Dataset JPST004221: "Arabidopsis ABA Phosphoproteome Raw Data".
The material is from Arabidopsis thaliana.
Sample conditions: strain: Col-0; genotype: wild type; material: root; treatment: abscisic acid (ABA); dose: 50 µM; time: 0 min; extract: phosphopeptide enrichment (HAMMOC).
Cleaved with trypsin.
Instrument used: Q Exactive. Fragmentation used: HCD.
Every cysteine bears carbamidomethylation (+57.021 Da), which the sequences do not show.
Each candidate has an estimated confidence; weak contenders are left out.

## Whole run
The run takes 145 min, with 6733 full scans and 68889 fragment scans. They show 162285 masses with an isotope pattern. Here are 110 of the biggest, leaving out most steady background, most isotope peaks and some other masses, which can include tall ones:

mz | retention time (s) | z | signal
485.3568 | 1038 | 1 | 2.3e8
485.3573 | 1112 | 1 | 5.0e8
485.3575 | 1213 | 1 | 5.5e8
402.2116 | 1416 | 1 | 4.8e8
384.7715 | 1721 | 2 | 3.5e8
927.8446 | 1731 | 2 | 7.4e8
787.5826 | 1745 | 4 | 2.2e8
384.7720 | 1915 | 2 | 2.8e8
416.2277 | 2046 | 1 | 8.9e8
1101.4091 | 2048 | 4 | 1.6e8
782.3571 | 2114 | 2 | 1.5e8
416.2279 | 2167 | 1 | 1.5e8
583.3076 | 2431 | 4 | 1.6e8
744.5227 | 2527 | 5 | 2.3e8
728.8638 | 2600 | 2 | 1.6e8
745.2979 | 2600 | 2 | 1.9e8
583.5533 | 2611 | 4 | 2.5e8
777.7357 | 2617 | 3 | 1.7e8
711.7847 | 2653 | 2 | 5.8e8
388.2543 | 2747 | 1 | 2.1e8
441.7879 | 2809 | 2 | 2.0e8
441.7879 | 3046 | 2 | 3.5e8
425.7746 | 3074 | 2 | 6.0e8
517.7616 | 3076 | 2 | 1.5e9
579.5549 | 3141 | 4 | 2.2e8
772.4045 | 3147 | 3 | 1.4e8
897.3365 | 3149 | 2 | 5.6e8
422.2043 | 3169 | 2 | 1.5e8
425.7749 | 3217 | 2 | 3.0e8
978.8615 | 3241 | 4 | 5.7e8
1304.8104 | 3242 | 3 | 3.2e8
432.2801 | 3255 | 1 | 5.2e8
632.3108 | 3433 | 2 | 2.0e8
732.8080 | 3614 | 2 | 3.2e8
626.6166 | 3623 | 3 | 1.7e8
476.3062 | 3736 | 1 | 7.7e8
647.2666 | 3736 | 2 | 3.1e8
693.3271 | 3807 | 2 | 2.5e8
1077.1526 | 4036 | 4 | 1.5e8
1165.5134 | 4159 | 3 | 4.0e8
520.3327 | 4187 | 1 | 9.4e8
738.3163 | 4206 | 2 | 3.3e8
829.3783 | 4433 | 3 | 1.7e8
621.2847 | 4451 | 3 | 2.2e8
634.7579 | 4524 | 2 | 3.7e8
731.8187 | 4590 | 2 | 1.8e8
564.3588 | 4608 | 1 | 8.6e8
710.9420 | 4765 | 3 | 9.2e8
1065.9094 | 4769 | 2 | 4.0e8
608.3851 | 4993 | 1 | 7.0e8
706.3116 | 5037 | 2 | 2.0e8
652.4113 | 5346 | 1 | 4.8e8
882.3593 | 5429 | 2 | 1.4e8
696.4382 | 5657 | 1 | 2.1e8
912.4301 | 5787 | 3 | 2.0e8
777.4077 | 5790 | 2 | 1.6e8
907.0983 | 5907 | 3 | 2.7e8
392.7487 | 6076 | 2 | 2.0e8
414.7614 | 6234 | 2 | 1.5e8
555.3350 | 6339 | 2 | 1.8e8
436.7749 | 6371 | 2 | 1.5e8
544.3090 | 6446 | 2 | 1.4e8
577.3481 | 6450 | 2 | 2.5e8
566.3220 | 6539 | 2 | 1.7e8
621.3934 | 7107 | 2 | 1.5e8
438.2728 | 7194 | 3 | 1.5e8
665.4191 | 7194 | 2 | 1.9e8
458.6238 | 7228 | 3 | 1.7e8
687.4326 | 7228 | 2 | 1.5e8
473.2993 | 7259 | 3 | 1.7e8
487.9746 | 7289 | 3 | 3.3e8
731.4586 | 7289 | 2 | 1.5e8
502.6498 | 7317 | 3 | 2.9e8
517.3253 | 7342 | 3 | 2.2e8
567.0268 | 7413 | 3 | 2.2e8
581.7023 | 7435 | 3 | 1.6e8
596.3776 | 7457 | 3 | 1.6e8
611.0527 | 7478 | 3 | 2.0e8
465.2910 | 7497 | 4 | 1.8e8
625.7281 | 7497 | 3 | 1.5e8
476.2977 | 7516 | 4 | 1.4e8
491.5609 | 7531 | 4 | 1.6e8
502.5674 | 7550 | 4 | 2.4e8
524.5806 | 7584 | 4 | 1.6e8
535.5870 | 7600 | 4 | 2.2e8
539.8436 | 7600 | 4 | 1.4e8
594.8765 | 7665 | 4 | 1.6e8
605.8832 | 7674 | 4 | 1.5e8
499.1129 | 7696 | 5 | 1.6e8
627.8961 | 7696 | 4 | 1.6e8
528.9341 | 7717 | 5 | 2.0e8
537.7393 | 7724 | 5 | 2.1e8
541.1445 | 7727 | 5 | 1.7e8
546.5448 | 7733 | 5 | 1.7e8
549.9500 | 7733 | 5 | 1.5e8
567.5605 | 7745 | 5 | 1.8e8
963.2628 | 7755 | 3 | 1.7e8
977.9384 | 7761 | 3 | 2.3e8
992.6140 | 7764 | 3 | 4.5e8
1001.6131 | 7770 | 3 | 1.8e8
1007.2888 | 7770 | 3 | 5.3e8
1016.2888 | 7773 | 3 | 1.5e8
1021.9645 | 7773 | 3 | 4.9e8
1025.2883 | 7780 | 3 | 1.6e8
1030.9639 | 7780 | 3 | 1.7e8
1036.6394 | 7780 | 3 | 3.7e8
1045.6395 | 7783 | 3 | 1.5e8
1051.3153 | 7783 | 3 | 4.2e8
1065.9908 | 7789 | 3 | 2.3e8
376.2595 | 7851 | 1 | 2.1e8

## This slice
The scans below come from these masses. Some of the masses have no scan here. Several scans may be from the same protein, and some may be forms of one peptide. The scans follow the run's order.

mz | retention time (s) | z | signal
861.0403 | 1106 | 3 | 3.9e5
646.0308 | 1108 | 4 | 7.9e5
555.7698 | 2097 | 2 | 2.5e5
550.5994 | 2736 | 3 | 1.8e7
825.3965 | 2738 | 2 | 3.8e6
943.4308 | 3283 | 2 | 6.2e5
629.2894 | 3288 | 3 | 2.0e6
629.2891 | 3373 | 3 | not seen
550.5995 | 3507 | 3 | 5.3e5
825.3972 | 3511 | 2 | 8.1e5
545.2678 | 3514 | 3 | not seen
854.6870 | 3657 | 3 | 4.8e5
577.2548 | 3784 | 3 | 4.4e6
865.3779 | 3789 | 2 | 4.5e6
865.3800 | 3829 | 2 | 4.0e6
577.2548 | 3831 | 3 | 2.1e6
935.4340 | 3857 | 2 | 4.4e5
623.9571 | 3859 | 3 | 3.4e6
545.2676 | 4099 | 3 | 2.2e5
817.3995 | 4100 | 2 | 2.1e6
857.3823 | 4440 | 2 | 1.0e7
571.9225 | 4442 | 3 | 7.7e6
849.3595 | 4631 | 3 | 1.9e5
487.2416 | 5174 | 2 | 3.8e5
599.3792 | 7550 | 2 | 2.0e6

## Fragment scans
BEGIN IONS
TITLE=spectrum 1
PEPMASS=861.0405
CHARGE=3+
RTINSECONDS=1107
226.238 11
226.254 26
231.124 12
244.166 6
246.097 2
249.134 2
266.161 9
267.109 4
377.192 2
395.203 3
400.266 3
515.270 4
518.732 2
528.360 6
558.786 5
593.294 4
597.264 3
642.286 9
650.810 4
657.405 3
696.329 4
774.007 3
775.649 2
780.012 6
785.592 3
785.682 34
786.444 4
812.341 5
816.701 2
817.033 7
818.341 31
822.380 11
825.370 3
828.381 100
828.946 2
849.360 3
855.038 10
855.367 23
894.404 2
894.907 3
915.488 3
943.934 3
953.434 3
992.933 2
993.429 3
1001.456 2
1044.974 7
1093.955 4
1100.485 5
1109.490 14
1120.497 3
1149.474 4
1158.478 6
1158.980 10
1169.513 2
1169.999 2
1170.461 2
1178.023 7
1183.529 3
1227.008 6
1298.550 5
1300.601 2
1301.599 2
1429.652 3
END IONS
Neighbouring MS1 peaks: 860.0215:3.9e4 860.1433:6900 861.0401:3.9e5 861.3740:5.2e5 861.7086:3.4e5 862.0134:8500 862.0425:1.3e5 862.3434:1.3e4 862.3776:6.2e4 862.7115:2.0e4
Possible sequences:
#1 KHESDVEQTEDS(+79.97)SNEEEKRPK | 90%
#2 KHESDVEQTEDSS(+79.97)NEEEKRPK | 10%
The doubt is over which residue is modified.
Fragment annotation for the first candidate:
| m/z | ion |
|---|---|
| 828.381 | precursor-H3PO4+++ |
| 818.341 | y20+++ |
| 855.367 | precursor-NH3+++ |
| 1109.490 | y19-H3PO4++ |
| 1158.980 | y19++ isotope |
| 855.038 | precursor-H2O+++ |
| 266.161 | b2 |
| 642.286 | y10++ |
| 1178.023 | y20-H3PO4++ |
| 1044.974 | y18-H3PO4++ |
| 1158.478 | y19++ |
| 244.166 | y2 |
| 1227.008 | y20++ |
| 528.360 | y4 |
| 558.786 | y9++ |
| 1298.550 | b11 |
| 650.810 | y11-H3PO4++ |
| 267.109 | internal-HE |
| 786.444 | y6 |
| 1149.474 | y19-H2O++ |
| 1093.955 | y18++ |
| 515.270 | y8++ |
| 696.329 | b6 |
| 593.294 | y10-H3PO4++ |
| 597.264 | b5 |
| 993.429 | y16++ isotope |
| 1183.529 | b10 |
| 657.405 | y5 |
| 400.266 | y3 |
| 894.907 | y15-H3PO4++ isotope |
| 825.370 | b7 |
| 395.203 | b3 |
| 943.934 | y16-H3PO4++ |
| 953.434 | b8 |
| 1120.497 | b19-H3PO4++ |
| 1429.652 | y12-H3PO4 |
| 915.488 | y7 |
| 894.404 | y15-H3PO4++ |
| 1301.599 | y11-H3PO4 isotope |
| 1001.456 | y17-H3PO4++ |
| 992.933 | y16++ |
| 249.134 | b2-NH3 |
| 518.732 | b9-H2O++ |
| 1300.601 | y11-H3PO4 |
| 377.192 | b3-H2O |

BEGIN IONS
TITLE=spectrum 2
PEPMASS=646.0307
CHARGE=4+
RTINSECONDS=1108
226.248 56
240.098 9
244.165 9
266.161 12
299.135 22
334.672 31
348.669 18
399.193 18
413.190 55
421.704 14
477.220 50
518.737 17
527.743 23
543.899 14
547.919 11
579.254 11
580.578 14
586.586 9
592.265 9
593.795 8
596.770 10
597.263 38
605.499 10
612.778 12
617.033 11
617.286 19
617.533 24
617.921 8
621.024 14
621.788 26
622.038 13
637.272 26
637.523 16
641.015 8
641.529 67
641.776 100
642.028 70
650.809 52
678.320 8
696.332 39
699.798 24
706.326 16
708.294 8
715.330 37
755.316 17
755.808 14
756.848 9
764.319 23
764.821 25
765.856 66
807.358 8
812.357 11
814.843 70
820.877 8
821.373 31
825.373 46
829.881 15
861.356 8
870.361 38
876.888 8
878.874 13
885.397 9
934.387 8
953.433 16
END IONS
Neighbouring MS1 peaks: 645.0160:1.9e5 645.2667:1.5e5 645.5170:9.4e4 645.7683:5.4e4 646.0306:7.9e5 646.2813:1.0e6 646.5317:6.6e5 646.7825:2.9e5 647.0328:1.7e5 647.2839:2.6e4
Possible sequences:
#1 KHESDVEQTEDSS(+79.97)NEEEKRPK | 45%
#2 KHESDVEQTEDS(+79.97)SNEEEKRPK | 40%
The doubt is over which residue is modified.
Fragment annotation for the first candidate:
| m/z | ion |
|---|---|
| 641.776 | precursor-NH3++++ |
| 642.028 | precursor-NH3++++ isotope |
| 814.843 | y13++ |
| 641.529 | precursor-H2O++++ |
| 765.856 | y13-H3PO4++ |
| 413.190 | b7++ |
| 650.809 | y11-H3PO4++ |
| 477.220 | b8++ |
| 825.373 | b7 |
| 696.332 | b6 |
| 870.361 | y14-NH3++ |
| 597.263 | b5 |
| 715.330 | y12-H3PO4++ |
| 764.821 | y12++ isotope |
| 699.798 | y11++ |
| 764.319 | y12++ |
| 527.743 | b9++ |
| 299.135 | b5++ |
| 348.669 | b6++ |
| 518.737 | b9-H2O++ |
| 755.316 | y12-H2O++ |
| 953.433 | b8 |
| 829.881 | y14-H3PO4++ |
| 755.808 | y12-NH3++ |
| 878.874 | y14++ |
| 266.161 | b2 |
| 579.254 | b5-H2O |
| 244.165 | y2 |
| 592.265 | b10++ |
| 678.320 | b6-H2O |
| 934.387 | y15-H2O++ |
| 807.358 | b7-H2O |

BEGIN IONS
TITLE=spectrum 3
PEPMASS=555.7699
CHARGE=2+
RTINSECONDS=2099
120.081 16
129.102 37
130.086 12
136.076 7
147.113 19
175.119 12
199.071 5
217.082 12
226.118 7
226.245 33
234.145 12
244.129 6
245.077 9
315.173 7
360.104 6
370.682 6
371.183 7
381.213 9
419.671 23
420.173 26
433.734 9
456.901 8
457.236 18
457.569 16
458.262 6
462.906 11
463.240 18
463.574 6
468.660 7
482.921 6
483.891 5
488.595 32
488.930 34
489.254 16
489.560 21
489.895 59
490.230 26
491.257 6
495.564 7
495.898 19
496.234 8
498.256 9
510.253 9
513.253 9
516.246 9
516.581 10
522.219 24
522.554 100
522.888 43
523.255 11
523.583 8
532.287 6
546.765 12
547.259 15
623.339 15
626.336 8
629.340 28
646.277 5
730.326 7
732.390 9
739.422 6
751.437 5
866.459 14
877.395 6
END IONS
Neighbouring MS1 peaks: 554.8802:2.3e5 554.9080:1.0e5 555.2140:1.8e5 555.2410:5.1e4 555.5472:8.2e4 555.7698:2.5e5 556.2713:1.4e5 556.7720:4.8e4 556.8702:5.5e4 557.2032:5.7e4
Possible sequences:
#1 N(+0.98)EDKLEFSK | 99%
Fragment annotation:
| m/z | ion |
|---|---|
| 129.102 | y1-H2O |
| 147.113 | y1 |
| 489.254 | y8-H2O++ |
| 120.081 | F immonium |
| 547.259 | precursor-NH3++ |
| 623.339 | y5 |
| 866.459 | y7 |
| 234.145 | y2 |
| 217.082 | a2 |
| 546.765 | precursor-H2O++ |
| 130.086 | y1-NH3 |
| 245.077 | b2 |
| 498.256 | y8++ |
| 510.253 | y4 |
| 381.213 | y3 |
| 433.734 | y7++ |
| 730.326 | b6 |
| 360.104 | b3 |
| 877.395 | b7 |
| 751.437 | y6 |

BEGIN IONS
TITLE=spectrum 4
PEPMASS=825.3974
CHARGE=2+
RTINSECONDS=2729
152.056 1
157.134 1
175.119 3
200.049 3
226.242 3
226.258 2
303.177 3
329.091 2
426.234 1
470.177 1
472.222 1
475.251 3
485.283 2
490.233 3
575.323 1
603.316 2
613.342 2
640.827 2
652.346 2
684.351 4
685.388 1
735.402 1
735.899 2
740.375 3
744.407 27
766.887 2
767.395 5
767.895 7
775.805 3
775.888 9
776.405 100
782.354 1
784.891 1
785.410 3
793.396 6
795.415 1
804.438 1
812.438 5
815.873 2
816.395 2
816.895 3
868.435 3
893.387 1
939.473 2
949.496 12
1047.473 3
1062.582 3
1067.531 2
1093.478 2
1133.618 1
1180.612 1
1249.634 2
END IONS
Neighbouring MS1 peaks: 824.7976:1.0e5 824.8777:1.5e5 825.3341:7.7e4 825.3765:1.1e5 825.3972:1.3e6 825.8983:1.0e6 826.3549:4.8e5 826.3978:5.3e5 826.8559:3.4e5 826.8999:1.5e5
Possible sequences:
#1 ALSM(+15.99)AIHQAQLS(+79.97)QR | 99%
Fragment annotation:
| m/z | ion |
|---|---|
| 776.405 | precursor-H3PO4++ |
| 949.496 | y8-H3PO4 |
| 793.396 | precursor-CH4SO++ |
| 812.438 | y7-H3PO4 |
| 684.351 | y12-H3PO4++ |
| 490.233 | b5 |
| 175.119 | y1 |
| 740.375 | b7 |
| 303.177 | y2 |
| 475.251 | y8-H3PO4++ |
| 1047.473 | y8 |
| 1062.582 | y9-H3PO4 |
| 816.895 | precursor-H2O++ isotope |
| 868.435 | b8 |
| 485.283 | y4-H3PO4 |
| 816.395 | precursor-H2O++ |
| 613.342 | y5-H3PO4 |
| 1249.634 | b12-H3PO4 |
| 603.316 | b6 |
| 1067.531 | b10 |
| 640.827 | y11-H3PO4++ |
| 939.473 | b9 |
| 1133.618 | y10-H3PO4 |
| 472.222 | b5-H2O |
| 782.354 | y6 |
| 470.177 | y3 |
| 804.438 | b8-CH4SO |
| 1180.612 | b11 |
| 575.323 | a6 |
| 426.234 | b5-CH4SO |
| 893.387 | y7-NH3 |
| 157.134 | a2 |

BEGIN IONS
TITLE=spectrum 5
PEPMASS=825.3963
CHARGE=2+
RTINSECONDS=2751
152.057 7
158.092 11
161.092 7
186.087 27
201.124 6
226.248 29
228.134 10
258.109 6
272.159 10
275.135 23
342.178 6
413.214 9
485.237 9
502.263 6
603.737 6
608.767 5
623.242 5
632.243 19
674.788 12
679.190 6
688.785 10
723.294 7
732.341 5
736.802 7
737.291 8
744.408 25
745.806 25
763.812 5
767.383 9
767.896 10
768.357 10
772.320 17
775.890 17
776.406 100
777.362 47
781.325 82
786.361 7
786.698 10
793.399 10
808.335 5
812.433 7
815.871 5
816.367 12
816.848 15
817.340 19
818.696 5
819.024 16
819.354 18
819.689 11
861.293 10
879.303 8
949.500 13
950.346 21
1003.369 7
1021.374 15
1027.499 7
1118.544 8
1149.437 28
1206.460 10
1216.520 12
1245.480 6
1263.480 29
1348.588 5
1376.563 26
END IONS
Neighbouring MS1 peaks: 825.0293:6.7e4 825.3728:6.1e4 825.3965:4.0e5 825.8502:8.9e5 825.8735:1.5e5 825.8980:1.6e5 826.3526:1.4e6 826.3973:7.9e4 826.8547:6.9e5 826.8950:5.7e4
Possible sequences:
#1 ALSM(+15.99)AIHQAQLS(+79.97)QR | 60%
#2 none of these | 40%
Fragment annotation:
| m/z | ion |
|---|---|
| 776.406 | precursor-H3PO4++ |
| 949.500 | y8-H3PO4 |
| 158.092 | y1-NH3 |
| 793.399 | precursor-CH4SO++ |
| 272.159 | b3 |
| 812.433 | y7-H3PO4 |

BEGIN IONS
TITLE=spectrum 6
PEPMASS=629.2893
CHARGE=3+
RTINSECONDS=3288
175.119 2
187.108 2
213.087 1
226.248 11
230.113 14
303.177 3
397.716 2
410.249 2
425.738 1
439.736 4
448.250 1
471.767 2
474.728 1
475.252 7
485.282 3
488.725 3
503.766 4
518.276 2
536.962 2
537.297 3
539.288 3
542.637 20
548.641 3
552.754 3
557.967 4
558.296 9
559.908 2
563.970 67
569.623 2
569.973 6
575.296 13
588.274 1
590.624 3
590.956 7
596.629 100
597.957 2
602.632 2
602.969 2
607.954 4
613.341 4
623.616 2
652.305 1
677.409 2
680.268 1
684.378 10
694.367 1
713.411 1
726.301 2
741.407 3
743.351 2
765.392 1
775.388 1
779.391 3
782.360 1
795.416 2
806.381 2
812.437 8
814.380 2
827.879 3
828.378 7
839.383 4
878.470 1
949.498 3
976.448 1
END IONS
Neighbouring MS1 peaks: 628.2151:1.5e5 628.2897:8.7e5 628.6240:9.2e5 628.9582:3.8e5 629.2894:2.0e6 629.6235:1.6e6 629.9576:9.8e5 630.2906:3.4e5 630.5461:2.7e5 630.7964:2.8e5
Compared with scan 4, this peptide measures about 236.07 Da heavier. Recurring here: scan 4's y1, y2 and y6. Shifted by that mass: scan 4's b5 to 726.301 (b6 here), b6 to 839.383 (b7 here), b7 to 976.448 (b8 here).
Possible sequences:
#1 RALS(+79.97)M(+15.99)AIHQAQLS(+79.97)QR | 99%
Fragment annotation:
| m/z | ion |
|---|---|
| 596.629 | precursor-H3PO4+++ |
| 684.378 | y6-H3PO4 |
| 812.437 | y7-H3PO4 |
| 475.252 | y8-H3PO4++ |
| 503.766 | b9-H3PO4++ |
| 613.341 | y5-H3PO4 |
| 839.383 | b7 |
| 607.954 | precursor-CH4SO+++ |
| 439.736 | b8-H3PO4++ |
| 949.498 | y8-H3PO4 |
| 741.407 | b7-H3PO4 |
| 488.725 | b8++ |
| 303.177 | y2 |
| 485.282 | y4-H3PO4 |
| 552.754 | b9++ |
| 539.288 | b10-H3PO4++ |
| 175.119 | y1 |
| 743.351 | b13-H3PO4++ |
| 623.616 | precursor-NH3+++ |
| 726.301 | b6 |
| 410.249 | b4-H3PO4 |
| 782.360 | y6 |
| 588.274 | b10++ |
| 878.470 | b8-H3PO4 |
| 652.305 | b11++ |
| 775.388 | b7-CH4SO |
| 976.448 | b8 |

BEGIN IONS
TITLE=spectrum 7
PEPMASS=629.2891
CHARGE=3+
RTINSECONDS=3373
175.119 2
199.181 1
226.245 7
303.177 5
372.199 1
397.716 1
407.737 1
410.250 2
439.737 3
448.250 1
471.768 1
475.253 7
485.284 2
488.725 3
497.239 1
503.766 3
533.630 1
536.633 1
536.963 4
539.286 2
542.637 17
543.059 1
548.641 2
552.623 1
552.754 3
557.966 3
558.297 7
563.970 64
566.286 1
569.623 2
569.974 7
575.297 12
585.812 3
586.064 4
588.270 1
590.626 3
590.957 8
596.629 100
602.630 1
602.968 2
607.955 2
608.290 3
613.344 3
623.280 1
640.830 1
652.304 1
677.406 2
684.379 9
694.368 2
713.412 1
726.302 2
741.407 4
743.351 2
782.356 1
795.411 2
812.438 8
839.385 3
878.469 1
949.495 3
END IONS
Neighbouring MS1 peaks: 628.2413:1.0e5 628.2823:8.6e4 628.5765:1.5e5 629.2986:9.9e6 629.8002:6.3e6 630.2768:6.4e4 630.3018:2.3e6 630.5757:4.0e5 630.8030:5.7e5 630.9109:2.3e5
Same precursor as scan 6. Shared peaks include scan 6's b7, b8++, b9++, b10++, b11++, y1, y2 and y6.
Possible sequences:
#1 RALS(+79.97)M(+15.99)AIHQAQLS(+79.97)QR | 99%
Fragment annotation:
| m/z | ion |
|---|---|
| 596.629 | precursor-H3PO4+++ |
| 684.379 | y6-H3PO4 |
| 812.438 | y7-H3PO4 |
| 475.253 | y8-H3PO4++ |
| 303.177 | y2 |
| 741.407 | b7-H3PO4 |
| 439.737 | b8-H3PO4++ |
| 608.290 | precursor-CH4SO+++ isotope |
| 503.766 | b9-H3PO4++ |
| 839.385 | b7 |
| 949.495 | y8-H3PO4 |
| 613.344 | y5-H3PO4 |
| 552.754 | b9++ |
| 488.725 | b8++ |
| 175.119 | y1 |
| 607.955 | precursor-CH4SO+++ |
| 485.284 | y4-H3PO4 |
| 726.302 | b6 |
| 539.286 | b10-H3PO4++ |
| 410.250 | b4-H3PO4 |
| 743.351 | b13-H3PO4++ |
| 588.270 | b10++ |
| 652.304 | b11++ |
| 878.469 | b8-H3PO4 |
| 623.280 | precursor-H2O+++ |
| 640.830 | y11-H3PO4++ |
| 782.356 | y6 |
| 372.199 | y3-H3PO4 |

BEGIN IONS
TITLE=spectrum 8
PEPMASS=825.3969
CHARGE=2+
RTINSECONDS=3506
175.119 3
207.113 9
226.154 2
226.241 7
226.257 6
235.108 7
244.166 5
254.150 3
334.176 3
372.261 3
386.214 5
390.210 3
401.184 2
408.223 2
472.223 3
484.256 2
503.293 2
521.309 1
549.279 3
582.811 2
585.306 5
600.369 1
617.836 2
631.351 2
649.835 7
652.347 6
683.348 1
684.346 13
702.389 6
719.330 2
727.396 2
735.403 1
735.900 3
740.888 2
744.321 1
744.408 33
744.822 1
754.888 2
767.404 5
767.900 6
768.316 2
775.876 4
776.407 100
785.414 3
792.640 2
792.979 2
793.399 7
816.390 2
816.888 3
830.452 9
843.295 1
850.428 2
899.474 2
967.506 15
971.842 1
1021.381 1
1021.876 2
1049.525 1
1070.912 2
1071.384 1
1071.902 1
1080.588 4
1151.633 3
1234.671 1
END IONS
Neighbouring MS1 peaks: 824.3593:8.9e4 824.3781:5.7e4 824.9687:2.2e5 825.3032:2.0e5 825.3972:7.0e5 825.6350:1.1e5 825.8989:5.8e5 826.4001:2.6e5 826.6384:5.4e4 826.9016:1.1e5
Possible sequences:
#1 ALS(+79.97)M(+15.99)AIHQAQLSQR | 99%
Fragment annotation:
| m/z | ion |
|---|---|
| 776.407 | precursor-H3PO4++ |
| 967.506 | y8 |
| 684.346 | y12-H3PO4++ |
| 830.452 | y7 |
| 793.399 | precursor-CH4SO++ |
| 649.835 | y11++ |
| 702.389 | y6 |
| 585.306 | b6-H3PO4 |
| 1080.588 | y9 |
| 175.119 | y1 |
| 472.223 | b5-H3PO4 |
| 254.150 | b3-H3PO4 |
| 390.210 | y3 |
| 1151.633 | y10 |
| 816.888 | precursor-NH3++ |
| 631.351 | y5 |
| 503.293 | y4 |
| 617.836 | y11-CH4SO++ |
| 740.888 | y13-H3PO4++ |
| 484.256 | y8++ |
| 816.390 | precursor-H2O++ |
| 401.184 | b4-H3PO4 |
| 850.428 | b8-H3PO4 |
| 1049.525 | b10-H3PO4 |
| 1234.671 | y11-CH4SO |

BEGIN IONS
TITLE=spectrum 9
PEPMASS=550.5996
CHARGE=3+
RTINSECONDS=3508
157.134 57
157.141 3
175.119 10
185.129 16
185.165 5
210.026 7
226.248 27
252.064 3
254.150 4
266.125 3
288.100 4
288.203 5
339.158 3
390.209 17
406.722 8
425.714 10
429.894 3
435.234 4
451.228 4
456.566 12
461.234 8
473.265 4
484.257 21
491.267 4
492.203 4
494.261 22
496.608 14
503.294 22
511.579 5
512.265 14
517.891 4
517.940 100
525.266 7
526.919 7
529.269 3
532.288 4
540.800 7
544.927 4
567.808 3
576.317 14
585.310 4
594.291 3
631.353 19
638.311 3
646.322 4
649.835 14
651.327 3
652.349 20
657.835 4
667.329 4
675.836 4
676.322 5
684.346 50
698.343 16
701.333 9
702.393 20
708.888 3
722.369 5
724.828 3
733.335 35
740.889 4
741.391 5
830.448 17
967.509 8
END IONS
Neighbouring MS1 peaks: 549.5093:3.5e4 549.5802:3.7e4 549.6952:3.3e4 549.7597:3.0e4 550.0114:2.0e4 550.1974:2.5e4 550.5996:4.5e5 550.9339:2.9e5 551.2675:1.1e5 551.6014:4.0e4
The same neutral mass as scan 8, in a different charge state and at about the same time. The peaks in common include that scan's y3, y4, y5, y6, y7, y8, y8++ and y11++.
Possible sequences:
#1 ALS(+79.97)M(+15.99)AIHQAQLSQR | 99%
Fragment annotation:
| m/z | ion |
|---|---|
| 517.940 | precursor-H3PO4+++ |
| 157.134 | a2 |
| 684.346 | y12-H3PO4++ |
| 733.335 | y12++ |
| 503.294 | y4 |
| 484.257 | y8++ |
| 702.393 | y6 |
| 631.353 | y5 |
| 830.448 | y7 |
| 390.209 | y3 |
| 185.129 | b2 |
| 649.835 | y11++ |
| 576.317 | y10++ |
| 175.119 | y1 |
| 425.714 | b8-H3PO4++ |
| 701.333 | y12-CH4SO++ |
| 461.234 | b9-H3PO4++ |
| 967.509 | y8 |
| 406.722 | y7-H2O++ |
| 540.800 | y9++ |
| 526.919 | y13+++ |
| 525.266 | b10-H3PO4++ |
| 741.391 | y13-H3PO4++ isotope |
| 722.369 | b7-H3PO4 |
| 585.310 | b6-H3PO4 |
| 544.927 | precursor-NH3+++ |
| 740.889 | y13-H3PO4++ |
| 532.288 | y9-NH3++ |
| 254.150 | b3-H3PO4 |
| 567.808 | y10-NH3++ |
| 266.125 | internal-HQ |
| 529.269 | precursor-CH4SO+++ |
| 724.828 | y12-NH3++ |

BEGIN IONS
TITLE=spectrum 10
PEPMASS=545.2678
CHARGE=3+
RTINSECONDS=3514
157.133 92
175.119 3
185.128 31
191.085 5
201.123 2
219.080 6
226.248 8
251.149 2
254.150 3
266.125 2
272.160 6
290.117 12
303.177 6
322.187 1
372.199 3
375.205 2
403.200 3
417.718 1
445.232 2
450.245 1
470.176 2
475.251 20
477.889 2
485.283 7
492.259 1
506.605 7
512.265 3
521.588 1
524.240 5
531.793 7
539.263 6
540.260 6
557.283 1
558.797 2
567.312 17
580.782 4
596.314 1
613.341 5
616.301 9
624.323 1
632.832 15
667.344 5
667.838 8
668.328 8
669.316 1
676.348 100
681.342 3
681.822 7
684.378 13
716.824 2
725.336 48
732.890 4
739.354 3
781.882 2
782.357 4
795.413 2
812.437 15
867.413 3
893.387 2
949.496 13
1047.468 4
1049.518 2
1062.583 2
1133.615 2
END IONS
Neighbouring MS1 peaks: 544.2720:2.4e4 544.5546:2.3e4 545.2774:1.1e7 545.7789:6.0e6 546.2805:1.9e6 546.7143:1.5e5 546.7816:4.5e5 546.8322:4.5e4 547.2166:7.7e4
Compared with scan 9, the neutral mass is about 16.00 Da lighter. Shared peaks include scan 9's b2 and y1. Shifted by that mass, divided by the ion's charge: that scan's y12++ to 725.336, y13+++ to 521.588.
Possible sequences:
#1 ALSMAIHQAQLS(+79.97)QR | 99%
Fragment annotation:
| m/z | ion |
|---|---|
| 676.348 | y12-H3PO4++ |
| 157.133 | a2 |
| 725.336 | y12++ |
| 185.128 | b2 |
| 475.251 | y8-H3PO4++ |
| 567.312 | y10-H3PO4++ |
| 632.832 | y11-H3PO4++ |
| 812.437 | y7-H3PO4 |
| 949.496 | y8-H3PO4 |
| 684.378 | y6-H3PO4 |
| 290.117 | internal-SMA |
| 616.301 | y10++ |
| 485.283 | y4-H3PO4 |
| 531.793 | y9-H3PO4++ |
| 681.822 | y11++ |
| 219.080 | internal-SM |
| 272.160 | b3 |
| 303.177 | y2 |
| 539.263 | precursor-H2O+++ |
| 191.085 | internal-SM-CO |
| 613.341 | y5-H3PO4 |
| 524.240 | y8++ |
| 732.890 | y13-H3PO4++ |
| 580.782 | y9++ |
| 782.357 | y6 |
| 1047.468 | y8 |
| 372.199 | y3-H3PO4 |
| 254.150 | b3-H2O |
| 175.119 | y1 |
| 403.200 | b4 |
| 716.824 | y12-NH3++ |
| 893.387 | y7-NH3 |
| 470.176 | y3 |
| 266.125 | internal-HQ |
| 375.205 | a4 |
| 251.149 | internal-IH |
| 1062.583 | y9-H3PO4 |
| 1133.615 | y10-H3PO4 |
| 201.123 | internal-LS |
| 781.882 | y13++ |
| 322.187 | internal-AIH |
| 417.718 | b8-H2O++ |
| 450.245 | internal-AIHQ |
| 521.588 | y13+++ |

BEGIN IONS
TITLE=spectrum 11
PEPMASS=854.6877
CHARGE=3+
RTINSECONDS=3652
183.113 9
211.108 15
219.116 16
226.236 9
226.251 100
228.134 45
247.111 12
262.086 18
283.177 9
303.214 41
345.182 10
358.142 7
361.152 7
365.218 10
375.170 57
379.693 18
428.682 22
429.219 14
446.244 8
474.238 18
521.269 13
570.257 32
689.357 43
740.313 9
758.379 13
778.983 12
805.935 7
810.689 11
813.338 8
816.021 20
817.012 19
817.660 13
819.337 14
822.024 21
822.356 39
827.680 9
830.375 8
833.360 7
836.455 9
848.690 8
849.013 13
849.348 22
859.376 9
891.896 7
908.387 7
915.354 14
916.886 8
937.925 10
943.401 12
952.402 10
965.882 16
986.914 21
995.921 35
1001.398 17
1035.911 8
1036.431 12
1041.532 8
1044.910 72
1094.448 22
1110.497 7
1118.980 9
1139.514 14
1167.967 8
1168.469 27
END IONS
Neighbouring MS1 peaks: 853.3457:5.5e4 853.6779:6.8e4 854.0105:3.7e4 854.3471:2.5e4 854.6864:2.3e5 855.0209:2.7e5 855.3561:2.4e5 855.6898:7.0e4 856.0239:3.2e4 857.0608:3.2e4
Possible sequences:
#1 LNM(+15.99)VSATSFDSSS(+79.97)PSVS(+79.97)PSSDKR | 55%
#2 LNM(+15.99)VSATSFDSS(+79.97)SPSVS(+79.97)PSSDKR | 15%
#3 LNM(+15.99)VSATSFDS(+79.97)SSPSVS(+79.97)PSSDKR | 10%
#4 LNM(+15.99)VSATS(+79.97)FDSSSPSVS(+79.97)PSSDKR | 5%
The doubt is over which residue is modified.
Fragment annotation for the first candidate:
| m/z | ion |
|---|---|
| 1044.910 | y19++ |
| 375.170 | b3 |
| 228.134 | b2 |
| 689.357 | y6 |
| 303.214 | y2 |
| 822.356 | precursor-H3PO4+++ isotope |
| 995.921 | y19-H3PO4++ |
| 570.257 | y10++ |
| 428.682 | y7++ |
| 849.348 | precursor-NH3+++ isotope |
| 1094.448 | y20++ |
| 822.024 | precursor-H3PO4+++ |
| 474.238 | b4 |
| 379.693 | y7-H3PO4++ |
| 262.086 | internal-NM(+15.99) |
| 1001.398 | y18++ |
| 219.116 | internal-M(+15.99)V-CO |
| 965.882 | y17++ |
| 211.108 | b2-NH3 |
| 915.354 | y16++ |
| 1139.514 | y10 |
| 849.013 | precursor-NH3+++ |
| 758.379 | y7-H3PO4 |
| 521.269 | y10-H3PO4++ |
| 778.983 | y21+++ |
| 247.111 | internal-M(+15.99)V |
| 345.182 | y6++ |
| 952.402 | y18-H3PO4++ |
| 1118.980 | y21-H3PO4++ |
| 446.244 | a4 |
| 916.886 | y17-H3PO4++ |
| 1041.532 | y10-H3PO4 |
| 1035.911 | y19-H2O++ |
| 1167.967 | y21++ |
| 848.690 | precursor-H2O+++ |
| 361.152 | internal-NM(+15.99)V |
| 833.360 | precursor-CH4SO+++ |
| 358.142 | b3-NH3 |

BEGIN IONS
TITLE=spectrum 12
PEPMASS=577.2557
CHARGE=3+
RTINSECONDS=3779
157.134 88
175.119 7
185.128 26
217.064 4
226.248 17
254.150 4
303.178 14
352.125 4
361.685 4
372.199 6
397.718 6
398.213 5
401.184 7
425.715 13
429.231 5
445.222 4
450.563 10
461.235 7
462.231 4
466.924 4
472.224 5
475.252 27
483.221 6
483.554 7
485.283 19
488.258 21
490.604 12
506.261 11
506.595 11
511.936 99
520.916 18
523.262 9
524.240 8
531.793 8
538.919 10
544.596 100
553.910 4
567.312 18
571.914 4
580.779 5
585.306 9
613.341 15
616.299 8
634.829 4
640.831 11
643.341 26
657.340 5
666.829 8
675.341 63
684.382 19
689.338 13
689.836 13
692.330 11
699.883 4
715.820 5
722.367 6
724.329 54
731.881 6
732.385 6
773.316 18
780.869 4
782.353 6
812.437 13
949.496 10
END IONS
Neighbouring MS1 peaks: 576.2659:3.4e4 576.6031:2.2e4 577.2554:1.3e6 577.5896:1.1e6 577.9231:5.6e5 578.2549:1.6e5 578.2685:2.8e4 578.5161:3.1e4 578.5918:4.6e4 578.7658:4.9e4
Against scan 4, the neutral mass is about 79.97 Da heavier. The peaks in common include scan 4's y1, y2 and y6.
Possible sequences:
#1 ALS(+79.97)M(+15.99)AIHQAQLS(+79.97)QR | 99%
Fragment annotation:
| m/z | ion |
|---|---|
| 544.596 | precursor-H3PO4+++ |
| 157.134 | a2 |
| 724.329 | y12-H3PO4++ |
| 475.252 | y8-H3PO4++ |
| 185.128 | b2 |
| 485.283 | y4-H3PO4 |
| 684.382 | y6-H3PO4 |
| 567.312 | y10-H3PO4++ |
| 773.316 | y12++ |
| 613.341 | y5-H3PO4 |
| 303.178 | y2 |
| 425.715 | b8-H3PO4++ |
| 812.437 | y7-H3PO4 |
| 640.831 | y11-H3PO4++ |
| 949.496 | y8-H3PO4 |
| 585.306 | b6-H3PO4 |
| 531.793 | y9-H3PO4++ |
| 616.299 | y10++ |
| 524.240 | y8++ |
| 175.119 | y1 |
| 401.184 | b4-H3PO4 |
| 461.235 | b9-H3PO4++ |
| 782.353 | y6 |
| 722.367 | b7-H3PO4 |
| 372.199 | y3-H3PO4 |
| 580.779 | y9++ |
| 472.224 | b5-H3PO4 |
| 780.869 | y13-H3PO4++ |
| 254.150 | b3-H3PO4 |
| 352.125 | b3 |
| 361.685 | b7-H3PO4++ |

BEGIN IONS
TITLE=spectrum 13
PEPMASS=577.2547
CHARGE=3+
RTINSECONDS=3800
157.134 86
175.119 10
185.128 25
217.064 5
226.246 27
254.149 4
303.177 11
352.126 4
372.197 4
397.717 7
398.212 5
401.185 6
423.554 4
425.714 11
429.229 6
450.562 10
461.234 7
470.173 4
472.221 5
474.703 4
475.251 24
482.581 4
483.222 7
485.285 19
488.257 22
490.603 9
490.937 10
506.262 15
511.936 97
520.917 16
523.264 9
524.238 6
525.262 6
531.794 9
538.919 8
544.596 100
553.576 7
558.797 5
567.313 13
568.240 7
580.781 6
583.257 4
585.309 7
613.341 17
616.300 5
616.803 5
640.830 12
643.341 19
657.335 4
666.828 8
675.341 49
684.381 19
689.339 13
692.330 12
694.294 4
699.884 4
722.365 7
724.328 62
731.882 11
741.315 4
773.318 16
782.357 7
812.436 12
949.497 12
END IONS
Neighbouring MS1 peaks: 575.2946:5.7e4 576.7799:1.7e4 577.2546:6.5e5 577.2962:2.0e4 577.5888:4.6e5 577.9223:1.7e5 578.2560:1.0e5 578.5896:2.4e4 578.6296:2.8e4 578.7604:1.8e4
Same precursor as scan 12 and at about the same time. The peaks in common include scan 12's b3, y1, y2, y6, y8++, y9++, y10++ and y12++.
Possible sequences:
#1 ALS(+79.97)M(+15.99)AIHQAQLS(+79.97)QR | 99%
Fragment annotation:
| m/z | ion |
|---|---|
| 544.596 | precursor-H3PO4+++ |
| 157.134 | a2 |
| 724.328 | y12-H3PO4++ |
| 185.128 | b2 |
| 475.251 | y8-H3PO4++ |
| 485.285 | y4-H3PO4 |
| 684.381 | y6-H3PO4 |
| 613.341 | y5-H3PO4 |
| 773.318 | y12++ |
| 567.313 | y10-H3PO4++ |
| 949.497 | y8-H3PO4 |
| 640.830 | y11-H3PO4++ |
| 812.436 | y7-H3PO4 |
| 303.177 | y2 |
| 425.714 | b8-H3PO4++ |
| 175.119 | y1 |
| 531.794 | y9-H3PO4++ |
| 585.309 | b6-H3PO4 |
| 553.576 | y13+++ |
| 461.234 | b9-H3PO4++ |
| 782.357 | y6 |
| 722.365 | b7-H3PO4 |
| 525.262 | b10-H3PO4++ |
| 580.781 | y9++ |
| 401.185 | b4-H3PO4 |
| 524.238 | y8++ |
| 616.803 | y10++ isotope |
| 472.221 | b5-H3PO4 |
| 616.300 | y10++ |
| 470.173 | y3 |
| 583.257 | y4 |
| 254.149 | b3-H3PO4 |
| 741.315 | y12-CH4SO++ |
| 372.197 | y3-H3PO4 |
| 694.294 | y5-NH3 |
| 352.126 | b3 |
| 474.703 | b8++ |

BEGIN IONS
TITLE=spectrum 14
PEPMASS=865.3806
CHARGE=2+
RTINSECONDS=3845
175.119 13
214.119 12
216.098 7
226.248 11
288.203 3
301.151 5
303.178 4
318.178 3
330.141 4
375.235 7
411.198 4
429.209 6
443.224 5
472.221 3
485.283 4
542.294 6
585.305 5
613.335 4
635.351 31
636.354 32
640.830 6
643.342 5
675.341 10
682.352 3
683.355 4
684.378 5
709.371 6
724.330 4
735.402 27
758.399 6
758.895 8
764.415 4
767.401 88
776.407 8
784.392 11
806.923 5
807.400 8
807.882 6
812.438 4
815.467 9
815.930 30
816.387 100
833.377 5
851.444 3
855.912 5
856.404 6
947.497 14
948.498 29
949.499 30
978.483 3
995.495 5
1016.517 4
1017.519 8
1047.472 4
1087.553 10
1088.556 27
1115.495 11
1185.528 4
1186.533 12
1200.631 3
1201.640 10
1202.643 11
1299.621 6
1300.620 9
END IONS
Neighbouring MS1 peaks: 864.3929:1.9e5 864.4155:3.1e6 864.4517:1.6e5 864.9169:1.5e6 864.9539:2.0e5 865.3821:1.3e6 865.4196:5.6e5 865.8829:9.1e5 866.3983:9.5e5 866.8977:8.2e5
Relative to scan 4, this peptide measures about 79.97 Da heavier. Recurring here: scan 4's y1, y2 and y8.
Possible sequences:
#1 ALS(+79.97)M(+15.99)AIHQAQLS(+79.97)QR | 99%
Fragment annotation:
| m/z | ion |
|---|---|
| 816.387 | precursor-H3PO4++ |
| 949.499 | y8-H3PO4 |
| 175.119 | y1 |
| 640.830 | y11-H3PO4++ |
| 684.378 | y6-H3PO4 |
| 833.377 | precursor-CH4SO++ |
| 585.305 | b6-H3PO4 |
| 1047.472 | y8 |
| 812.438 | y7-H3PO4 |
| 303.178 | y2 |
| 613.335 | y5-H3PO4 |
| 724.330 | y12-H3PO4++ |
| 485.283 | y4-H3PO4 |
| 472.221 | b5-H3PO4 |

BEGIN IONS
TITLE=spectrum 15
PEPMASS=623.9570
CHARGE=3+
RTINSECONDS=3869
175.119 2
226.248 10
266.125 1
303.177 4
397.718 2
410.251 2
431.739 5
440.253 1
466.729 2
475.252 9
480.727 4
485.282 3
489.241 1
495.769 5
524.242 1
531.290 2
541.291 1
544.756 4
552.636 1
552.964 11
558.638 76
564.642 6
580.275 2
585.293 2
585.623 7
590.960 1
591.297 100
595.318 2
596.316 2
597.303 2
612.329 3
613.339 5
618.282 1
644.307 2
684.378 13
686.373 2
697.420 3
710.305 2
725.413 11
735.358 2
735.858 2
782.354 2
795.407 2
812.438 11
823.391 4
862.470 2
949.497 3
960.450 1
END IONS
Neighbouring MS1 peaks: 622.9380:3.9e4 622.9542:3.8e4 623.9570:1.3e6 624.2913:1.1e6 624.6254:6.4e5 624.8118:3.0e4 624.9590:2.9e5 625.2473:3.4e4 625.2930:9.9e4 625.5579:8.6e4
Against scan 7, the neutral mass is about 16.00 Da lighter. Recurring here: scan 7's y1, y2 and y6. Moved by the same mass, divided by the ion's charge: that scan's b6 to 710.305, b7 to 823.391, b8++ to 480.727, b9++ to 544.756, b10++ to 580.275.
Possible sequences:
#1 RALS(+79.97)MAIHQAQLS(+79.97)QR | 99%
Fragment annotation:
| m/z | ion |
|---|---|
| 591.297 | precursor-H3PO4+++ |
| 684.378 | y6-H3PO4 |
| 725.413 | b7-H3PO4 |
| 812.438 | y7-H3PO4 |
| 475.252 | y8-H3PO4++ |
| 495.769 | b9-H3PO4++ |
| 613.339 | y5-H3PO4 |
| 431.739 | b8-H3PO4++ |
| 303.177 | y2 |
| 823.391 | b7 |
| 480.727 | b8++ |
| 544.756 | b9++ |
| 612.329 | b6-H3PO4 |
| 485.282 | y4-H3PO4 |
| 949.497 | y8-H3PO4 |
| 175.119 | y1 |
| 580.275 | b10++ |
| 531.290 | b10-H3PO4++ |
| 862.470 | b8-H3PO4 |
| 410.251 | b4-H3PO4 |
| 644.307 | b11++ |
| 782.354 | y6 |
| 735.858 | b13-H3PO4++ isotope |
| 710.305 | b6 |
| 735.358 | b13-H3PO4++ |
| 595.318 | b11-H3PO4++ |
| 618.282 | precursor-NH3+++ |
| 524.242 | y8++ |
| 960.450 | b8 |
| 541.291 | b5-H3PO4 |
| 266.125 | internal-HQ |

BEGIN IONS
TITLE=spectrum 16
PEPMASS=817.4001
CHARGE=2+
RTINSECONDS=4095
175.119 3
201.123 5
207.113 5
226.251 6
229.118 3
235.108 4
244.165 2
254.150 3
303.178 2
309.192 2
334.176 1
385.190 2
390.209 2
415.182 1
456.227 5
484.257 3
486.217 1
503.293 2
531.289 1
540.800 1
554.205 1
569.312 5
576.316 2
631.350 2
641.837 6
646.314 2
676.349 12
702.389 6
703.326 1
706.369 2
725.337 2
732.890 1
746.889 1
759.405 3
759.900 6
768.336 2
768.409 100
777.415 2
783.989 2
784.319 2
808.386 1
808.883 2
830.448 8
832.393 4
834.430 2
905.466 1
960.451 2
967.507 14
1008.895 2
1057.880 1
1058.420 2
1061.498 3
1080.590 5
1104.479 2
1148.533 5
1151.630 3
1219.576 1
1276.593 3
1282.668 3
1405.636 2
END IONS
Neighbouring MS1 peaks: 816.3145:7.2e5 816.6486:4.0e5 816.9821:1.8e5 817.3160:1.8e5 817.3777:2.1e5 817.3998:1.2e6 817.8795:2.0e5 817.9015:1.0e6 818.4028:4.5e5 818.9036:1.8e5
Same neutral mass as scan 10, at another charge, but 10 min later. A modification may sit on another residue here, which would move the fragments between the two sites. The peaks in common include scan 10's y1, y2 and y12++.
Possible sequences:
#1 ALS(+79.97)MAIHQAQLSQR | 99%
Fragment annotation:
| m/z | ion |
|---|---|
| 768.409 | precursor-H3PO4++ |
| 967.507 | y8 |
| 676.349 | y12-H3PO4++ |
| 830.448 | y7 |
| 702.389 | y6 |
| 641.837 | y11++ |
| 456.227 | b5-H3PO4 |
| 201.123 | internal-LS |
| 1080.590 | y9 |
| 569.312 | b6-H3PO4 |
| 484.257 | y8++ |
| 254.150 | b3-H3PO4 |
| 175.119 | y1 |
| 1151.630 | y10 |
| 1282.668 | y11 |
| 706.369 | b7-H3PO4 |
| 390.209 | y3 |
| 503.293 | y4 |
| 303.178 | y2 |
| 385.190 | b4-H3PO4 |
| 631.350 | y5 |
| 576.316 | y10++ |
| 834.430 | b8-H3PO4 |
| 808.883 | precursor-NH3++ |
| 725.337 | y12++ |
| 540.800 | y9++ |
| 732.890 | y13-H3PO4++ |
| 808.386 | precursor-H2O++ |
| 554.205 | b5 |
| 905.466 | b9-H3PO4 |

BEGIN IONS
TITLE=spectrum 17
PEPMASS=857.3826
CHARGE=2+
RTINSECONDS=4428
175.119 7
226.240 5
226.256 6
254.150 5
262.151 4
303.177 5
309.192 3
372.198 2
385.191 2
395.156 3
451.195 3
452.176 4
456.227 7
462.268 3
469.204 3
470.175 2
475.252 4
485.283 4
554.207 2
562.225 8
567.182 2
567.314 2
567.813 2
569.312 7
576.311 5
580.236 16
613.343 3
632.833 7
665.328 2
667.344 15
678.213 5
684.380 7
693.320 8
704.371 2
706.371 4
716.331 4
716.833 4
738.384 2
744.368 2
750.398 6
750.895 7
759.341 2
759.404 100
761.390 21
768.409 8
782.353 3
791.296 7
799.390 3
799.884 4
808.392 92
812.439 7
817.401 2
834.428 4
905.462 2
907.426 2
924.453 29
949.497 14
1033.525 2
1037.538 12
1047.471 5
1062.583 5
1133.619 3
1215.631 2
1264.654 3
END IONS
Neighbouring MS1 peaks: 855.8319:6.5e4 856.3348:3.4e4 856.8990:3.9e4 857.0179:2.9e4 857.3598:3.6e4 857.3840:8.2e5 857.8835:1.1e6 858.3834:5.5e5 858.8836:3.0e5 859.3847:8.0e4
Compared with scan 16, the neutral mass is about 79.97 Da heavier. The peaks in common include scan 16's b5, y1 and y2. Shifted by that mass: that scan's y3 to 470.175, y6 to 782.353, y8 to 1047.471.
Possible sequences:
#1 ALS(+79.97)MAIHQAQLS(+79.97)QR | 99%
Fragment annotation:
| m/z | ion |
|---|---|
| 808.392 | precursor-H3PO4++ |
| 949.497 | y8-H3PO4 |
| 632.833 | y11-H3PO4++ |
| 812.439 | y7-H3PO4 |
| 684.380 | y6-H3PO4 |
| 456.227 | b5-H3PO4 |
| 569.312 | b6-H3PO4 |
| 175.119 | y1 |
| 303.177 | y2 |
| 1047.471 | y8 |
| 254.150 | b3-H3PO4 |
| 1062.583 | y9-H3PO4 |
| 475.252 | y8-H3PO4++ |
| 706.371 | b7-H3PO4 |
| 716.833 | y12-H3PO4++ isotope |
| 716.331 | y12-H3PO4++ |
| 834.428 | b8-H3PO4 |
| 485.283 | y4-H3PO4 |
| 1133.619 | y10-H3PO4 |
| 613.343 | y5-H3PO4 |
| 782.353 | y6 |
| 1264.654 | y11-H3PO4 |
| 385.191 | b4-H3PO4 |
| 554.207 | b5 |
| 567.813 | y10-H3PO4++ isotope |
| 1033.525 | b10-H3PO4 |
| 905.462 | b9-H3PO4 |
| 372.198 | y3-H3PO4 |
| 567.314 | y10-H3PO4++ |
| 470.175 | y3 |

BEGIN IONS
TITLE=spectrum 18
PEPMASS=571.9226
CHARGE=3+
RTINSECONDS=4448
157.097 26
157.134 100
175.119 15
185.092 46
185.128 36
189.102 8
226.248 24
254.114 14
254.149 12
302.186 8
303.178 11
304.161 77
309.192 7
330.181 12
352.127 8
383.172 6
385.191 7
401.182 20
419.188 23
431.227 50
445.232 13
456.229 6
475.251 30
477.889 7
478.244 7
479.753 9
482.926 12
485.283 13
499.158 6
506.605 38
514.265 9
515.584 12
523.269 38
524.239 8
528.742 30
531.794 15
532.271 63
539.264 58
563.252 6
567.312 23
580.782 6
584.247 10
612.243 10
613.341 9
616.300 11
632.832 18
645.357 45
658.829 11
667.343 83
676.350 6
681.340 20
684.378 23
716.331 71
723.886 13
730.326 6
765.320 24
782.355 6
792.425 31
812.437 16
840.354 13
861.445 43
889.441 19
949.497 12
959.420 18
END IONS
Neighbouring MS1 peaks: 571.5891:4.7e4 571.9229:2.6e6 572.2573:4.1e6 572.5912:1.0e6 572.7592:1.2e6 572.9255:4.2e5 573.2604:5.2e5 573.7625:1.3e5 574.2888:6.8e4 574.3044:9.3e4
The same neutral mass as scan 17, in a different charge state and at about the same time. The peaks in common include scan 17's y1, y2 and y6.
Possible sequences:
#1 ALS(+79.97)MAIHQAQLS(+79.97)QR | 99%
Fragment annotation:
| m/z | ion |
|---|---|
| 157.134 | a2 |
| 716.331 | y12-H3PO4++ |
| 539.264 | precursor-H3PO4+++ |
| 185.128 | b2 |
| 475.251 | y8-H3PO4++ |
| 765.320 | y12++ |
| 684.378 | y6-H3PO4 |
| 567.312 | y10-H3PO4++ |
| 632.832 | y11-H3PO4++ |
| 812.437 | y7-H3PO4 |
| 531.794 | y9-H3PO4++ |
| 175.119 | y1 |
| 485.283 | y4-H3PO4 |
| 254.149 | b3-H3PO4 |
| 949.497 | y8-H3PO4 |
| 303.178 | y2 |
| 616.300 | y10++ |
| 613.341 | y5-H3PO4 |
| 524.239 | y8++ |
| 352.127 | b3 |
| 385.191 | b4-H3PO4 |
| 580.782 | y9++ |
| 782.355 | y6 |
| 456.229 | b5-H3PO4 |
| 383.172 | y6-NH3++ |

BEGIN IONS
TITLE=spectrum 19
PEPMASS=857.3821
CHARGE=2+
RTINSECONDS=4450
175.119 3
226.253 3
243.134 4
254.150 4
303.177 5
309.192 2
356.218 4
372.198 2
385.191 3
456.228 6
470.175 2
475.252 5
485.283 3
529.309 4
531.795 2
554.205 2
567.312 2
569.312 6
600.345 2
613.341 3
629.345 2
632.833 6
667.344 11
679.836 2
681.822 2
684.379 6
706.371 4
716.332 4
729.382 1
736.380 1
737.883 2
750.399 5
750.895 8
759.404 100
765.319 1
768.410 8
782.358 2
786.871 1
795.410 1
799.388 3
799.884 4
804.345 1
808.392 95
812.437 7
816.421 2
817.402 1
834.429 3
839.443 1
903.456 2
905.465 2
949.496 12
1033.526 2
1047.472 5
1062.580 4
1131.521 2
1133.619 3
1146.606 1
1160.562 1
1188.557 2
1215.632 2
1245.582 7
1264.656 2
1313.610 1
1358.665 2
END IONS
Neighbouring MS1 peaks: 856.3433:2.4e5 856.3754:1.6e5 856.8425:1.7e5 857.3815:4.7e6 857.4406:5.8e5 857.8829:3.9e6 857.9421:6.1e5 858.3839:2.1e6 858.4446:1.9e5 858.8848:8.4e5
Same precursor as scan 17 and at about the same time. Recurring here: that scan's b5, y1, y2, y3, y6 and y8.
Possible sequences:
#1 ALS(+79.97)MAIHQAQLS(+79.97)QR | 99%
Fragment annotation:
| m/z | ion |
|---|---|
| 808.392 | precursor-H3PO4++ |
| 949.496 | y8-H3PO4 |
| 812.437 | y7-H3PO4 |
| 632.833 | y11-H3PO4++ |
| 569.312 | b6-H3PO4 |
| 456.228 | b5-H3PO4 |
| 684.379 | y6-H3PO4 |
| 475.252 | y8-H3PO4++ |
| 303.177 | y2 |
| 1047.472 | y8 |
| 254.150 | b3-H3PO4 |
| 706.371 | b7-H3PO4 |
| 1062.580 | y9-H3PO4 |
| 716.332 | y12-H3PO4++ |
| 175.119 | y1 |
| 834.429 | b8-H3PO4 |
| 485.283 | y4-H3PO4 |
| 1133.619 | y10-H3PO4 |
| 385.191 | b4-H3PO4 |
| 613.341 | y5-H3PO4 |
| 681.822 | y11++ |
| 1264.656 | y11-H3PO4 |
| 782.358 | y6 |
| 470.175 | y3 |
| 554.205 | b5 |
| 567.312 | y10-H3PO4++ |
| 531.795 | y9-H3PO4++ |
| 1033.526 | b10-H3PO4 |
| 905.465 | b9-H3PO4 |
| 372.198 | y3-H3PO4 |
| 1146.606 | b11-H3PO4 |
| 765.319 | y12++ |
| 1160.562 | y9 |
| 1313.610 | b12-H3PO4 |
| 804.345 | b7 |
Probably co-isolated: LEILGGNNSSEAPLSGR, charge 2, m/z 857.44; its peaks: b2 243.134, b3 356.218, y5 529.309, y6 600.345, y8 816.421, y9 903.456, y12 1188.557, y13 1245.582, y14 1358.665

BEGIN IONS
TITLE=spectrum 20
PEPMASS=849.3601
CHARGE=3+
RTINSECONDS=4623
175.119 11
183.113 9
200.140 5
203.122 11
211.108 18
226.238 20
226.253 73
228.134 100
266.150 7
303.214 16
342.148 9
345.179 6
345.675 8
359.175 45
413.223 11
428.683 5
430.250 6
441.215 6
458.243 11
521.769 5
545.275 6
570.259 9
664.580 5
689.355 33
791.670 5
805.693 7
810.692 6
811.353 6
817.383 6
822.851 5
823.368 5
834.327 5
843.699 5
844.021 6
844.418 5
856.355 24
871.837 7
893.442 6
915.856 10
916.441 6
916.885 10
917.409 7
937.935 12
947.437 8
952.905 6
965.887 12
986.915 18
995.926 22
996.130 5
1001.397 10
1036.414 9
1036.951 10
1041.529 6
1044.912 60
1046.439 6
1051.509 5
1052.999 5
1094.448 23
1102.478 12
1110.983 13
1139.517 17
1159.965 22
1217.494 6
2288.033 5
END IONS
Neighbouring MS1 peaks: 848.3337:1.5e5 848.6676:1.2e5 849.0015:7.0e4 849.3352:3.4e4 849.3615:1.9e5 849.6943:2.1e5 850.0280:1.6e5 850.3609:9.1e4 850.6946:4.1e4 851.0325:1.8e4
Possible sequences:
#1 LNMVSATSFDSSS(+79.97)PSVS(+79.97)PSSDKR | 75%
#2 LNMVSATSFDS(+79.97)SSPSVS(+79.97)PSSDKR | 10%
#3 LNMVSATSFDSS(+79.97)SPSVS(+79.97)PSSDKR | 10%
The doubt is over which residue is modified.
Fragment annotation for the first candidate:
| m/z | ion |
|---|---|
| 228.134 | b2 |
| 1044.912 | y19++ |
| 359.175 | b3 |
| 689.355 | y6 |
| 856.355 | y7 |
| 1094.448 | y20++ |
| 1159.965 | y21++ |
| 995.926 | y19-H3PO4++ |
| 211.108 | b2-NH3 |
| 1139.517 | y10 |
| 303.214 | y2 |
| 1110.983 | y21-H3PO4++ |
| 175.119 | y1 |
| 458.243 | b4 |
| 1001.397 | y18++ |
| 916.885 | y17-H3PO4++ |
| 342.148 | b3-NH3 |
| 570.259 | y10++ |
| 871.837 | y15++ |
| 1041.529 | y10-H3PO4 |
| 430.250 | a4 |
| 441.215 | b4-NH3 |
| 545.275 | b5 |
| 345.179 | y6++ |
| 822.851 | y15-H3PO4++ |
| 200.140 | a2 |
| 428.683 | y7++ |

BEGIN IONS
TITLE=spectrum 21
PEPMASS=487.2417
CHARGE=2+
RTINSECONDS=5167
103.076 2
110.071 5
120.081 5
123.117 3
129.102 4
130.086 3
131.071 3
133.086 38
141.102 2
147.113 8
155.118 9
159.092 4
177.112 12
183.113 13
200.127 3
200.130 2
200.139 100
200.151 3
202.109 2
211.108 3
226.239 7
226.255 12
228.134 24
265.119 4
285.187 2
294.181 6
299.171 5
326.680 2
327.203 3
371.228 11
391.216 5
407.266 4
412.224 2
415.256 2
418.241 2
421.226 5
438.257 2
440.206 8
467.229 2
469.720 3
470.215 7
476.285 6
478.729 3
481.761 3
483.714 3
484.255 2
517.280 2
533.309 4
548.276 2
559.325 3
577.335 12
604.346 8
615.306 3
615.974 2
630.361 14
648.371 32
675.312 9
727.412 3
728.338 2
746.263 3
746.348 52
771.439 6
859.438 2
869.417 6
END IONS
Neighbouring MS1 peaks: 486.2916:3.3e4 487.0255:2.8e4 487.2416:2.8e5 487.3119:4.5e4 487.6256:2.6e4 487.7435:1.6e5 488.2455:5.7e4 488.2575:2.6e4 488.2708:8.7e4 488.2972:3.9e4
Possible sequences:
#1 NLATS(+79.97)LFK | 90%
#2 NLAT(+79.97)SLFK | 10%
The doubt is over which residue is modified.
Fragment annotation for the first candidate:
| m/z | ion |
|---|---|
| 200.139 | a2 |
| 746.348 | y6 |
| 648.371 | y6-H3PO4 |
| 228.134 | b2 |
| 577.335 | y5-H3PO4 |
| 675.312 | y5 |
| 147.113 | y1 |
| 294.181 | y2 |
| 476.285 | y4-H3PO4 |
| 299.171 | b3 |
| 120.081 | F immonium |
| 407.266 | y3 |
| 129.102 | y1-H2O |
| 130.086 | y1-NH3 |
| 478.729 | precursor-NH3++ |
| 211.108 | b2-NH3 |
| 728.338 | y6-H2O |
| 859.438 | y7 |
| 438.257 | precursor-H3PO4++ |

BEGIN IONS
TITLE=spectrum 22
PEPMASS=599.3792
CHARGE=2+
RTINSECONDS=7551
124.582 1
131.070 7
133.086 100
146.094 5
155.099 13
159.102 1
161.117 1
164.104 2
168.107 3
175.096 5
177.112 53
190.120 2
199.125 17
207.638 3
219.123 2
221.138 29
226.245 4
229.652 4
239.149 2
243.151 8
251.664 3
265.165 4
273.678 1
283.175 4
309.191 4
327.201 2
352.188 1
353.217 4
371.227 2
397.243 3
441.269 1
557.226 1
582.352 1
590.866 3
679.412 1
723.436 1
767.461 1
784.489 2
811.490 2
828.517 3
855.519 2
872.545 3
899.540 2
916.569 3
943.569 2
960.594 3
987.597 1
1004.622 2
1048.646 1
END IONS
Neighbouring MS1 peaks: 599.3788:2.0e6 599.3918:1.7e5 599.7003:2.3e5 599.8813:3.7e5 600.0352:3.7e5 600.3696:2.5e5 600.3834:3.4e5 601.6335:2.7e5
Possible sequences: unassigned

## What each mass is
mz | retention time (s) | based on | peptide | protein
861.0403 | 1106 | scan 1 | KHESDVEQTEDS(+79.97)SNEEEKRPK (site uncertain) | MADA1
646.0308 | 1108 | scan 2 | KHESDVEQTEDSS(+79.97)NEEEKRPK (site uncertain) | MADA1
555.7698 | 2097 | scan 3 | N(+0.98)EDKLEFSK | RPL7AA (or a close relative)
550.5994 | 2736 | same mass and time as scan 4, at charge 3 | ALSM(+15.99)AIHQAQLS(+79.97)QR | Methylesterase (A0A178WAB1)
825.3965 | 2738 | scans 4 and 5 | ALSM(+15.99)AIHQAQLS(+79.97)QR | Methylesterase (A0A178WAB1)
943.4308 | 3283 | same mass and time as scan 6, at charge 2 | RALS(+79.97)M(+15.99)AIHQAQLS(+79.97)QR | Methylesterase (A0A178WAB1)
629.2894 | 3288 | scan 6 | RALS(+79.97)M(+15.99)AIHQAQLS(+79.97)QR | Methylesterase (A0A178WAB1)
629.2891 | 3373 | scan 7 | RALS(+79.97)M(+15.99)AIHQAQLS(+79.97)QR | Methylesterase (A0A178WAB1)
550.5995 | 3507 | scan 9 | ALS(+79.97)M(+15.99)AIHQAQLSQR | Methylesterase (A0A178WAB1)
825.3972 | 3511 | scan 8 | ALS(+79.97)M(+15.99)AIHQAQLSQR | Methylesterase (A0A178WAB1)
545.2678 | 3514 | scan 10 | ALSMAIHQAQLS(+79.97)QR | Methylesterase (A0A178WAB1)
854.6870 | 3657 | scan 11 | LNM(+15.99)VSATSFDSSS(+79.97)PSVS(+79.97)PSSDKR (site uncertain) | MADA1
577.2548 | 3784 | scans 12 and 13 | ALS(+79.97)M(+15.99)AIHQAQLS(+79.97)QR | Methylesterase (A0A178WAB1)
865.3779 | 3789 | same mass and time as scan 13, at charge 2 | ALS(+79.97)M(+15.99)AIHQAQLS(+79.97)QR | Methylesterase (A0A178WAB1)
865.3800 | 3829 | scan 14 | ALS(+79.97)M(+15.99)AIHQAQLS(+79.97)QR | Methylesterase (A0A178WAB1)
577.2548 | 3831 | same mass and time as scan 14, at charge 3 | ALS(+79.97)M(+15.99)AIHQAQLS(+79.97)QR | Methylesterase (A0A178WAB1)
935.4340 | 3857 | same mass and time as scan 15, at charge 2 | RALS(+79.97)MAIHQAQLS(+79.97)QR | Methylesterase (A0A178WAB1)
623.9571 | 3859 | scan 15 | RALS(+79.97)MAIHQAQLS(+79.97)QR | Methylesterase (A0A178WAB1)
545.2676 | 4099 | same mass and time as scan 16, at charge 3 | ALS(+79.97)MAIHQAQLSQR | Methylesterase (A0A178WAB1)
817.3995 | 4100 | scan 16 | ALS(+79.97)MAIHQAQLSQR | Methylesterase (A0A178WAB1)
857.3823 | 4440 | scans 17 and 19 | ALS(+79.97)MAIHQAQLS(+79.97)QR | Methylesterase (A0A178WAB1)
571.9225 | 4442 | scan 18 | ALS(+79.97)MAIHQAQLS(+79.97)QR | Methylesterase (A0A178WAB1)
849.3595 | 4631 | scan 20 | LNMVSATSFDSSS(+79.97)PSVS(+79.97)PSSDKR (site uncertain) | MADA1
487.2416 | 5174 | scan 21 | NLATS(+79.97)LFK (site uncertain) | RPL7AA (or a close relative)
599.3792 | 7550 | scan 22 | unknown | -

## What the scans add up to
- Scans 1, 2, 11 and 20: 2 peptides of At4g02800 (MADA1, Q9SY05). These scans cover residues 20-42 and 153-173 of its 333 residues.
- Scans 3 and 21: 2 peptides of Large ribosomal subunit protein eL8z (RPL7AA, P49692). These scans cover residues 82-89 and 200-208 of its 257 residues. Each could also come from a close relative.
- Scans 4, 6, 7, 8, 9, 10, 12, 13, 14, 15, 16, 17, 18 and 19: 2 peptides of Methylesterase (AXX17_At1g34790, A0A178WAB1). These scans cover residues 42-56 of its 347 residues. Scan 5 may belong here too.